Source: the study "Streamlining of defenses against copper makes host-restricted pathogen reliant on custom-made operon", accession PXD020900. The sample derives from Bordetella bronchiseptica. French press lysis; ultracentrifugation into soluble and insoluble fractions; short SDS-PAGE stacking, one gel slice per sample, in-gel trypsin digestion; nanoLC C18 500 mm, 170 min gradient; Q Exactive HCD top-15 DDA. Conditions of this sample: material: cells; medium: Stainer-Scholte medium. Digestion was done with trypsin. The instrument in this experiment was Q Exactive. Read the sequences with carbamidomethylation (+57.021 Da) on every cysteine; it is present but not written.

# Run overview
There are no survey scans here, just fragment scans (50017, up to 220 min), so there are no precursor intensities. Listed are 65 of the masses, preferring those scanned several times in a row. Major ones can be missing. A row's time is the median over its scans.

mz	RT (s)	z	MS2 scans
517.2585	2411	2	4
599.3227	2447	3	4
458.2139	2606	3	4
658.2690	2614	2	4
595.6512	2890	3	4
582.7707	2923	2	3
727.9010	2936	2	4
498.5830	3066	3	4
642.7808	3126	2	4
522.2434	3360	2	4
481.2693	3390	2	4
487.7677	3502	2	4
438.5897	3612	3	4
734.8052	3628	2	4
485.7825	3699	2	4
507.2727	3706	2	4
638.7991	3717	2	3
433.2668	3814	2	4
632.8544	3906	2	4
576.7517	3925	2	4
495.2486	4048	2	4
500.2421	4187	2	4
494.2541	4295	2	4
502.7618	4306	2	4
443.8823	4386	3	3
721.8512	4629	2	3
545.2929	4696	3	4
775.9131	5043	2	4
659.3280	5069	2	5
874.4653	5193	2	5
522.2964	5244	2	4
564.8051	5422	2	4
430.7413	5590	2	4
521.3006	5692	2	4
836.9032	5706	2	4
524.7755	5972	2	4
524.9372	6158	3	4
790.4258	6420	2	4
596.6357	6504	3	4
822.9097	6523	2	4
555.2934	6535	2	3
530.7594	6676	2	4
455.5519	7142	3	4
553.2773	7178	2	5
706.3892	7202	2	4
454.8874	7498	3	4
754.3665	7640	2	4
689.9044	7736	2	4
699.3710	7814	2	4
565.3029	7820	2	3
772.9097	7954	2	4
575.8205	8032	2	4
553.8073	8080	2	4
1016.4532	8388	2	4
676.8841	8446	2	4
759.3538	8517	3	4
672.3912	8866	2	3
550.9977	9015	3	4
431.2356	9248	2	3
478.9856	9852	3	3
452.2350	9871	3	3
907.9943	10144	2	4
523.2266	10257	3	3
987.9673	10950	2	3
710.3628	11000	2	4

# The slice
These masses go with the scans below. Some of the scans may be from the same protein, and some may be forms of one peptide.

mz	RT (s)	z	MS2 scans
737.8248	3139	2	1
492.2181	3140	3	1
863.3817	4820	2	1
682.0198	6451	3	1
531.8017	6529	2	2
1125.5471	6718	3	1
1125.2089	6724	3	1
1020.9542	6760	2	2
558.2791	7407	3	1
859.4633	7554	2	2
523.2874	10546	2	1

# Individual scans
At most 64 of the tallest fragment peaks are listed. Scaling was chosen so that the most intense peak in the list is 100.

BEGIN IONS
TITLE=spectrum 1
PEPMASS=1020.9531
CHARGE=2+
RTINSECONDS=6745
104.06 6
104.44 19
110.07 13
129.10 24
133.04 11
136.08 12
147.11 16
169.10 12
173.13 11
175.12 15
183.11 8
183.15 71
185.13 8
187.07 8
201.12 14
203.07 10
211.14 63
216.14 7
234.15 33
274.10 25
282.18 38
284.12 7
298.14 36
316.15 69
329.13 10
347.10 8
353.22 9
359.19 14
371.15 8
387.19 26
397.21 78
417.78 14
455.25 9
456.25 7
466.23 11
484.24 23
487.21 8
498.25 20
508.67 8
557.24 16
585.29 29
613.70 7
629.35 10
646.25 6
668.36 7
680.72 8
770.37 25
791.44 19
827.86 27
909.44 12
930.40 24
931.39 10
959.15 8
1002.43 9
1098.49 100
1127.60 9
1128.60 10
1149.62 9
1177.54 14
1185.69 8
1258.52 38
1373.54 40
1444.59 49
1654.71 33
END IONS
Interpretation: ISDAPLADCPACGQSTYSK - firm, 99%
From: Zinc ribbon domain protein (L490_4970, A0ABR4RFV3)
Explained peaks:
* 129.10 = y1-H2O
* 133.04 = Imm-C(cam)
* 136.08 = Imm-Y
* 147.11 = y1
* 169.10 = internal-AP
* 173.13 = a2
* 183.11 = b2-H2O
* 183.15 = internal-PL-CO
* 185.13 = internal-LA
* 187.07 = internal-DA
* 201.12 = b2
* 203.07 = internal-SD
* 211.14 = internal-PL
* 216.14 = y2-H2O
* 234.15 = y2
* 274.10 = internal-SDA
* 282.18 = internal-APL
* 298.14 = b3-H2O
* 316.15 = b3
* 329.13 = internal-CPA
* 347.10 = internal-ADC
* 353.22 = internal-APLA
* 359.19 = a4
* 371.15 = internal-SDAP
* 387.19 = b4
* 397.21 = y3
* 466.23 = b5-H2O
* 484.24 = b5
* 498.25 = y4
* 557.24 = internal-PLADC
* 585.29 = y5
* 668.36 = b7
* 770.37 = y7
* 827.86 = y15++
* 930.40 = y8
* 1098.49 = y10
* 1258.52 = y11
* 1373.54 = y12
* 1444.59 = y13
* 1654.71 = y15

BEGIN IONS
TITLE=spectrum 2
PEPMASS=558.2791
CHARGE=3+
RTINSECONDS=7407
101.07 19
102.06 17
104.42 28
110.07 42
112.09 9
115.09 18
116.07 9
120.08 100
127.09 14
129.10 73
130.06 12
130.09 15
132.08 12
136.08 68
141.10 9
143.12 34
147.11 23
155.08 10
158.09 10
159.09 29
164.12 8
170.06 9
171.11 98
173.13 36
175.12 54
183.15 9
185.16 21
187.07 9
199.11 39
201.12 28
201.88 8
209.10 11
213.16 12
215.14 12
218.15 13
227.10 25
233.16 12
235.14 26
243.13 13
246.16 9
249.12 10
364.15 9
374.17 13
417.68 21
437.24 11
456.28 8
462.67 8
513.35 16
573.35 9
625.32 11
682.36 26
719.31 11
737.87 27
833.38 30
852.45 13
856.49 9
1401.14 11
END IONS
Interpretation: TPPEFLDDDRIQAR - speculative, 35%
From: PF11906 family protein (L490_4210, A0ABR4RIW5), if the peptide is right
Explained peaks:
* 101.07 = Imm-Q
* 102.06 = Imm-E
* 112.09 = Imm-R-NH3
* 120.08 = Imm-F
* 158.09 = y1-NH3
* 171.11 = a2
* 175.12 = y1
* 199.11 = b2
* 246.16 = y2
* 737.87 = y12++

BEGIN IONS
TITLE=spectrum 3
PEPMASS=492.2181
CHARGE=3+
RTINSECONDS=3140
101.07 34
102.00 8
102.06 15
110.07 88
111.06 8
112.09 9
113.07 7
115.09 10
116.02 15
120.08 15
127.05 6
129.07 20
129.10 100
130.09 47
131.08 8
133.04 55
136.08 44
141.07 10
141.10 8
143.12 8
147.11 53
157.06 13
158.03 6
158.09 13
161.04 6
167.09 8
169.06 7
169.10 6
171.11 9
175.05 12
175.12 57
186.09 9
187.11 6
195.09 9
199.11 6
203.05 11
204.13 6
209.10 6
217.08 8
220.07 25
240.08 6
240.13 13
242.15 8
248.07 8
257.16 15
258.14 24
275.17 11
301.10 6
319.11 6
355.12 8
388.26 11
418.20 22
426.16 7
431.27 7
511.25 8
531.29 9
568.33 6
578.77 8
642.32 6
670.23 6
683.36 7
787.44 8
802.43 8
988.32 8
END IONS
Interpretation: CSACGHAEDVLQK - firm, 99%
From: Zinc ribbon domain protein (L490_4970, A0ABR4RFV3)
Explained peaks:
* 101.07 = Imm-Q
* 102.06 = Imm-E
* 110.07 = Imm-H
* 129.10 = y1-H2O
* 130.09 = y1-NH3
* 133.04 = a1
* 147.11 = y1
* 220.07 = a2
* 248.07 = b2
* 257.16 = y2-H2O
* 258.14 = y2-NH3
* 275.17 = y2
* 301.10 = b3-H2O
* 319.11 = b3
* 355.12 = internal-CGH
* 388.26 = y3
* 426.16 = internal-ACGH
* 578.77 = y10++
* 802.43 = y7
* 988.32 = b9

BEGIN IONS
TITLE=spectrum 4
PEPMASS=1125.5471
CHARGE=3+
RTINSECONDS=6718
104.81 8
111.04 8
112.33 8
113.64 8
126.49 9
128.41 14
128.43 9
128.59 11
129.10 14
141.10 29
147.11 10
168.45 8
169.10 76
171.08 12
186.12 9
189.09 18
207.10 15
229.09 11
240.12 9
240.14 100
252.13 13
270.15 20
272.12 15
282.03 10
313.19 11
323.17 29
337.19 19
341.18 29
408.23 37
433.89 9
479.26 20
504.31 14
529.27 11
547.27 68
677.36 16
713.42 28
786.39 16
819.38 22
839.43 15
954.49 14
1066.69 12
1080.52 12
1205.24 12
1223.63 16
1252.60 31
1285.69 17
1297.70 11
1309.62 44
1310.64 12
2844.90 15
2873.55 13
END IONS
Interpretation: NNNGAGKPAAGQSAAPAASGGDAGSAPATPAPAAPAATST as its M+1 isotope - tentative, 60%
From: Zinc ribbon domain protein (L490_4970, A0ABR4RFV3), if the peptide is right
Explained peaks:
* 189.09 = y2-H2O
* 207.10 = y2
* 229.09 = b2
* 240.14 = internal-PAA
* 252.13 = internal-PAT-H2O
* 270.15 = internal-PAT
* 337.19 = internal-PAPA
* 341.18 = internal-APAT
* 408.23 = internal-PAPAA
* 479.26 = internal-PAAPAA
* 529.27 = y6-H2O
* 547.27 = y6
* 786.39 = y9
* 839.43 = y10-H2O
* 954.49 = y11
* 1080.52 = b12
* 1223.63 = y14
* 1309.62 = b15

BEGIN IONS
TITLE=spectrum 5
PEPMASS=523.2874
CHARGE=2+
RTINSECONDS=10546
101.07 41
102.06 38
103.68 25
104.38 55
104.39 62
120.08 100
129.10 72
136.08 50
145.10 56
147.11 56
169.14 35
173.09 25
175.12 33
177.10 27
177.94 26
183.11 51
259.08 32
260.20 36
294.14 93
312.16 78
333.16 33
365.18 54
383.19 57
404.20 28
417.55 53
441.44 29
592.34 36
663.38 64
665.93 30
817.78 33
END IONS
Interpretation: [Gln->pyro-Glu]-QVTAAGFQLK - firm, 99%
From: Zinc ribbon domain protein (L490_4970, A0ABR4RFV3)
Explained peaks:
* 101.07 = Imm-Q
* 120.08 = Imm-F
* 129.10 = y1-H2O
* 145.10 = internal-TA-CO
* 147.11 = y1
* 173.09 = internal-TA
* 183.11 = a2
* 260.20 = y2
* 294.14 = b3-H2O
* 312.16 = b3
* 333.16 = internal-GFQ
* 365.18 = b4-H2O
* 383.19 = b4
* 592.34 = y5
* 663.38 = y6

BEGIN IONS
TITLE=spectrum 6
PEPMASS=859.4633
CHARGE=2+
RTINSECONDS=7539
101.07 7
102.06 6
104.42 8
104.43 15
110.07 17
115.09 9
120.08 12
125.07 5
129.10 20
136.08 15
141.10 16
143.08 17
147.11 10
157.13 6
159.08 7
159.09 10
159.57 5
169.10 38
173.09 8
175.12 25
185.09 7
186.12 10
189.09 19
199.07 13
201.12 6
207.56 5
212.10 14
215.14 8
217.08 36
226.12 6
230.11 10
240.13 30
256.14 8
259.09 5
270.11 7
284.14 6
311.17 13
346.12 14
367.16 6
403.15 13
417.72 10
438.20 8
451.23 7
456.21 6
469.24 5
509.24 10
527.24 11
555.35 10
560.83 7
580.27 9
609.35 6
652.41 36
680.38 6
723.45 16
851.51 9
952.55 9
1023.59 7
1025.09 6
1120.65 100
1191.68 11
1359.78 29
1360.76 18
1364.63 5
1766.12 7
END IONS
Interpretation: AASEPAAPATQAPPAVLR - firm, 99%
From: PF11906 family protein (L490_4210, A0ABR4RIW5)
Explained peaks:
* 101.07 = Imm-Q
* 102.06 = Imm-E
* 115.09 = a2
* 125.07 = b2-H2O
* 141.10 = internal-PA-CO
* 143.08 = b2
* 159.08 = internal-AS
* 169.10 = internal-PA
* 173.09 = internal-AT
* 175.12 = y1
* 189.09 = internal-SE-CO
* 199.07 = internal-SE-H2O
* 212.10 = b3-H2O
* 217.08 = internal-SE
* 230.11 = b3
* 240.13 = internal-PAA
* 311.17 = internal-AAPA
* 438.20 = b5-H2O
* 456.21 = b5
* 469.24 = internal-PATQA
* 509.24 = b6-H2O
* 527.24 = b6
* 560.83 = y11++
* 580.27 = b7-H2O
* 652.41 = y6
* 680.38 = y14++
* 723.45 = y7
* 851.51 = y8
* 952.55 = y9
* 1023.59 = y10
* 1120.65 = y11
* 1191.68 = y12
* 1359.78 = y14

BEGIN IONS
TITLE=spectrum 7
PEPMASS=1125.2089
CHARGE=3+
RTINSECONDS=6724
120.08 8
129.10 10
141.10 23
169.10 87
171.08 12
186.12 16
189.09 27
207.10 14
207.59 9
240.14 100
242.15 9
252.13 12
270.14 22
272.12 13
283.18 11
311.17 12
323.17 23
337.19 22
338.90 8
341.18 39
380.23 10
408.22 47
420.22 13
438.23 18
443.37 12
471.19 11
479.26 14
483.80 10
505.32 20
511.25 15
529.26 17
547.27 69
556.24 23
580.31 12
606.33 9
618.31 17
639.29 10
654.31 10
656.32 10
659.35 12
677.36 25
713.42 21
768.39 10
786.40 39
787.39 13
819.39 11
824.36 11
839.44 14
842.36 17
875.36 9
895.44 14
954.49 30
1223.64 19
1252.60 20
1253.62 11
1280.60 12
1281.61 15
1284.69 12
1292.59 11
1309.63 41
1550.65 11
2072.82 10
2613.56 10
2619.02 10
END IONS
Interpretation: NNNGAGKPAAGQSAAPAASGGDAGSAPATPAPAAPAATST - good, 90%
From: Zinc ribbon domain protein (L490_4970, A0ABR4RFV3)
Explained peaks:
* 189.09 = y2-H2O
* 207.10 = y2
* 240.14 = internal-PAA
* 252.13 = internal-PAT-H2O
* 270.14 = internal-PAT
* 283.18 = internal-GKP
* 311.17 = internal-AAPA
* 337.19 = internal-PAPA
* 341.18 = internal-APAT
* 408.22 = internal-PAPAA
* 438.23 = internal-PATPA
* 471.19 = b5
* 479.26 = internal-PAAPAA
* 529.26 = y6-H2O
* 547.27 = y6
* 618.31 = y7
* 639.29 = b7-NH3
* 656.32 = b7
* 768.39 = y9-H2O
* 786.40 = y9
* 839.44 = y10-H2O
* 895.44 = b10
* 954.49 = y11
* 1223.64 = y14
* 1292.59 = b15-NH3
* 1309.63 = b15

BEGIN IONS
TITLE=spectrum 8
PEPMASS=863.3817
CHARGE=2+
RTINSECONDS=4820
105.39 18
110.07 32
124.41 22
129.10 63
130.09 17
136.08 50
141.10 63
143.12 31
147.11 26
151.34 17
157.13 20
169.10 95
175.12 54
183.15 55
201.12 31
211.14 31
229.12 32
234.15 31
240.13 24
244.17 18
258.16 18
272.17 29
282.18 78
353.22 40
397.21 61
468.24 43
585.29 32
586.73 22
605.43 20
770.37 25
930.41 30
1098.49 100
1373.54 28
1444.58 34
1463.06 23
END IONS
Compared with scan 1, this peptide measures about 315.14 Da lighter. The peaks in common include scan 1's y2, y3, y5, y7, y8, y10, y12 and y13. Shifted by that mass: scan 1's b5 to 169.10 (b2 here), b7 to 353.22 (b4 here).
Interpretation: APLADCPACGQSTYSK - firm, 99%
From: Zinc ribbon domain protein (L490_4970, A0ABR4RFV3)
Explained peaks:
* 129.10 = y1-H2O
* 130.09 = y1-NH3
* 136.08 = Imm-Y
* 141.10 = a2
* 147.11 = y1
* 169.10 = b2
* 183.15 = internal-PL-CO
* 211.14 = internal-PL
* 234.15 = y2
* 282.18 = b3
* 353.22 = b4
* 397.21 = y3
* 468.24 = b5
* 585.29 = y5
* 770.37 = y7
* 930.41 = y8
* 1098.49 = y10
* 1373.54 = y12
* 1444.58 = y13

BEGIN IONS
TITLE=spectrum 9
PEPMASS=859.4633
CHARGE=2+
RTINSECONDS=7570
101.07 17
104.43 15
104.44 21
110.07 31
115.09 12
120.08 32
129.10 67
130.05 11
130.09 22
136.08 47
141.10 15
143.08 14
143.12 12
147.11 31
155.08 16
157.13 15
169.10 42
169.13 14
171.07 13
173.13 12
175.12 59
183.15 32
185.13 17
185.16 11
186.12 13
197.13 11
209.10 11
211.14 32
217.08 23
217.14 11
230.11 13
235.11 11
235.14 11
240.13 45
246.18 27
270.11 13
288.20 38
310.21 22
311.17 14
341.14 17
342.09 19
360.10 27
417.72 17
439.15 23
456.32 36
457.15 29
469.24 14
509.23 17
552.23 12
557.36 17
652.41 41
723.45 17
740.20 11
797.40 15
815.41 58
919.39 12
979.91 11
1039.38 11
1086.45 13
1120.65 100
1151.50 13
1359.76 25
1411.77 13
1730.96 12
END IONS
Same precursor as scan 6. Shared peaks include scan 6's b2, b3, y1, y6, y7, y11 and y14.
Interpretation: AASEPAAPATQAPPAVLR - good, 90%
From: PF11906 family protein (L490_4210, A0ABR4RIW5)
Explained peaks:
* 101.07 = Imm-Q
* 115.09 = a2
* 143.08 = b2
* 175.12 = y1
* 230.11 = b3
* 240.13 = internal-PAA
* 288.20 = y2
* 311.17 = internal-AAPA
* 341.14 = b4-H2O
* 469.24 = internal-PATQA
* 509.23 = b6-H2O
* 652.41 = y6
* 723.45 = y7
* 1120.65 = y11
* 1359.76 = y14

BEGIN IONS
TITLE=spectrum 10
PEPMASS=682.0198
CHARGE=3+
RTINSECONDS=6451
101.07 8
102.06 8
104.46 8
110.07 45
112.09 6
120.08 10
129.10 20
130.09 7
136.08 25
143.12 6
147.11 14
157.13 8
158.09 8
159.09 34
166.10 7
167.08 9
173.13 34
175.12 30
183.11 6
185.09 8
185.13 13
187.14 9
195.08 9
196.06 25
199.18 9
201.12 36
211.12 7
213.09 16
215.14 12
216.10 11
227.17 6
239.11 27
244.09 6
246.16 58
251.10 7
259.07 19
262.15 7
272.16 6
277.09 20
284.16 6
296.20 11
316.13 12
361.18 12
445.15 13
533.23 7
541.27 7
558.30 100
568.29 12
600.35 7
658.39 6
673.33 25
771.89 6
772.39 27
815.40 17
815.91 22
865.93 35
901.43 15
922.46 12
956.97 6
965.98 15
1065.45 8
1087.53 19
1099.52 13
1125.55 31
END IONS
Interpretation: ISITSSSLRPAAGAAQGDDAR - firm, 99%
From: PF11906 family protein (L490_4210, A0ABR4RIW5)
Explained peaks:
* 101.07 = Imm-Q
* 112.09 = Imm-R-NH3
* 158.09 = y1-NH3
* 173.13 = a2
* 175.12 = y1
* 183.11 = b2-H2O
* 201.12 = b2
* 246.16 = y2
* 296.20 = b3-H2O
* 361.18 = y3
* 533.23 = y5
* 771.89 = y16++
* 815.40 = y17++
* 815.91 = y17++ isotope
* 865.93 = y18++
* 922.46 = y19++
* 956.97 = y20-H2O++
* 965.98 = y20++
* 1099.52 = y12

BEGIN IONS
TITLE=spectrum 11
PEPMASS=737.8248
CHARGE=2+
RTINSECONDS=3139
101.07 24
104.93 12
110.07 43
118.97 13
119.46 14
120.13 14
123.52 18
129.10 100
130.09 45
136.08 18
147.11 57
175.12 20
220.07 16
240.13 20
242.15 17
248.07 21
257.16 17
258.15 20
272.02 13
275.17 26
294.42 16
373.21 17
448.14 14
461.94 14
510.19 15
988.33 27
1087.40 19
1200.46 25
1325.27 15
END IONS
Same neutral mass as scan 3, at another charge and at about the same time. Recurring here: that scan's b2, b9, y1 and y2.
Interpretation: CSACGHAEDVLQK - good, 90%
From: Zinc ribbon domain protein (L490_4970, A0ABR4RFV3)
Explained peaks:
* 101.07 = Imm-Q
* 110.07 = Imm-H
* 129.10 = y1-H2O
* 130.09 = y1-NH3
* 147.11 = y1
* 220.07 = a2
* 242.15 = internal-LQ
* 248.07 = b2
* 257.16 = y2-H2O
* 258.15 = y2-NH3
* 275.17 = y2
* 988.33 = b9
* 1087.40 = b10
* 1200.46 = b11

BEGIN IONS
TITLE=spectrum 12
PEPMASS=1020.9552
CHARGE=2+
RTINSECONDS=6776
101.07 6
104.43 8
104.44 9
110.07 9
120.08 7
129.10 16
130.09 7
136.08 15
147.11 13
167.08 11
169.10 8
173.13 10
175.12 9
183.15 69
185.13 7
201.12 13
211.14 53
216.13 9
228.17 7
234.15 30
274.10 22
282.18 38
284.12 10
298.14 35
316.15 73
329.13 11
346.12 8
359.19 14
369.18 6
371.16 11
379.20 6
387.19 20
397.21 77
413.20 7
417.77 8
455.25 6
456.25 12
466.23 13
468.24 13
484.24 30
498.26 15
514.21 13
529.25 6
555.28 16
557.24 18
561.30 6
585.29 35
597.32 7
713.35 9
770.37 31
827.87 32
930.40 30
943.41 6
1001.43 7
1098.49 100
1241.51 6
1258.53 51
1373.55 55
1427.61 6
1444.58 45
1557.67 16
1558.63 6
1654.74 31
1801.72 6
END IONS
The same precursor as scan 1. Shared peaks include that scan's y7, y8, y10, y11, y12, y13, y15 and y15++.
Interpretation: ISDAPLADCPACGQSTYSK - firm, 99%
From: Zinc ribbon domain protein (L490_4970, A0ABR4RFV3)
Explained peaks:
* 101.07 = Imm-Q
* 129.10 = y1-H2O
* 130.09 = y1-NH3
* 136.08 = Imm-Y
* 147.11 = y1
* 169.10 = internal-AP
* 173.13 = a2
* 183.15 = internal-PL-CO
* 185.13 = internal-LA
* 201.12 = b2
* 211.14 = internal-PL
* 216.13 = y2-H2O
* 234.15 = y2
* 274.10 = internal-SDA
* 282.18 = internal-APL
* 284.12 = internal-DAP
* 298.14 = b3-H2O
* 316.15 = b3
* 329.13 = internal-CPA
* 346.12 = internal-CGQ
* 359.19 = a4
* 369.18 = b4-H2O
* 371.16 = internal-SDAP
* 379.20 = y3-H2O
* 387.19 = b4
* 397.21 = y3
* 456.25 = a5
* 466.23 = b5-H2O
* 484.24 = b5
* 498.26 = y4
* 514.21 = internal-PACGQ
* 557.24 = internal-PLADC
* 585.29 = y5
* 597.32 = b6
* 713.35 = y6
* 770.37 = y7
* 827.87 = y15++
* 930.40 = y8
* 943.41 = b9
* 1001.43 = y9
* 1098.49 = y10
* 1241.51 = y11-NH3
* 1258.53 = y11
* 1373.55 = y12
* 1444.58 = y13
* 1557.67 = y14
* 1654.74 = y15

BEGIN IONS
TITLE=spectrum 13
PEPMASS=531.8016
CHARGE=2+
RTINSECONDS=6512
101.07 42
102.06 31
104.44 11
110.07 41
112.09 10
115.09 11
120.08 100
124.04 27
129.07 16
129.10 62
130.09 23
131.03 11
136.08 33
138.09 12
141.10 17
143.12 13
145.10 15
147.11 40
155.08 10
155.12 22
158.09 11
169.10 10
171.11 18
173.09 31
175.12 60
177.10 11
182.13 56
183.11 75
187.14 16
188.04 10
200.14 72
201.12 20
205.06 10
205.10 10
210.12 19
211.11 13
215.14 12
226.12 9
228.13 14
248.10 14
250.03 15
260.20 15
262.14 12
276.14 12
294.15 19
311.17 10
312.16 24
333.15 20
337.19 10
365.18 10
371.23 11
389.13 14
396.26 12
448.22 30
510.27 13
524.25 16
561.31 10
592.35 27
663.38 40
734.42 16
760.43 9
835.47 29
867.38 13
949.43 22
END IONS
Against scan 5, this peptide measures about 17.03 Da heavier. Shared peaks include scan 5's y1, y2, y5 and y6.
Interpretation: QVTAAGFQLK - firm, 99%
From: Zinc ribbon domain protein (L490_4970, A0ABR4RFV3)
Explained peaks:
* 101.07 = a1
* 120.08 = Imm-F
* 129.10 = y1-H2O
* 130.09 = y1-NH3
* 147.11 = y1
* 200.14 = a2
* 210.12 = b2-H2O
* 211.11 = b2-NH3
* 228.13 = b2
* 260.20 = y2
* 276.14 = internal-AGF
* 311.17 = b3-H2O
* 312.16 = b3-NH3
* 333.15 = internal-GFQ
* 371.23 = y3-NH3
* 510.27 = b6-H2O
* 592.35 = y5
* 663.38 = y6
* 734.42 = y7
* 835.47 = y8

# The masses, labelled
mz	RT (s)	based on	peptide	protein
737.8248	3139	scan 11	CSACGHAEDVLQK	Zinc ribbon domain protein (A0ABR4RFV3)
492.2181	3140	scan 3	CSACGHAEDVLQK	Zinc ribbon domain protein (A0ABR4RFV3)
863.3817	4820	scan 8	APLADCPACGQSTYSK	Zinc ribbon domain protein (A0ABR4RFV3)
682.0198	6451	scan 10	ISITSSSLRPAAGAAQGDDAR	PF11906 family protein (A0ABR4RIW5)
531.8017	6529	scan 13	QVTAAGFQLK	Zinc ribbon domain protein (A0ABR4RFV3)
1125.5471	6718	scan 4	NNNGAGKPAAGQSAAPAASGGDAGSAPATPAPAAPAATST as its M+1 isotope (uncertain)	Zinc ribbon domain protein (A0ABR4RFV3), if the peptide is right
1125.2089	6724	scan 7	NNNGAGKPAAGQSAAPAASGGDAGSAPATPAPAAPAATST	Zinc ribbon domain protein (A0ABR4RFV3)
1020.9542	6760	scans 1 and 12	ISDAPLADCPACGQSTYSK	Zinc ribbon domain protein (A0ABR4RFV3)
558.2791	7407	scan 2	TPPEFLDDDRIQAR (only a guess)	PF11906 family protein (A0ABR4RIW5), if the peptide is right
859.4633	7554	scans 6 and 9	AASEPAAPATQAPPAVLR	PF11906 family protein (A0ABR4RIW5)
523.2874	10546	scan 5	[Gln->pyro-Glu]-QVTAAGFQLK	Zinc ribbon domain protein (A0ABR4RFV3)

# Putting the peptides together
- Scans 1, 3, 5, 7, 8, 11, 12 and 13: 5 peptides of Zinc ribbon domain protein (L490_4970, A0ABR4RFV3). These scans cover residues 8-49 and 60-99 of its 99 residues. Scan 4 may belong here too.
- Scans 6, 9 and 10: 2 peptides of PF11906 family protein (L490_4210, A0ABR4RIW5). These scans cover residues 77-94 and 267-287 of its 369 residues. Scan 2 may belong here too.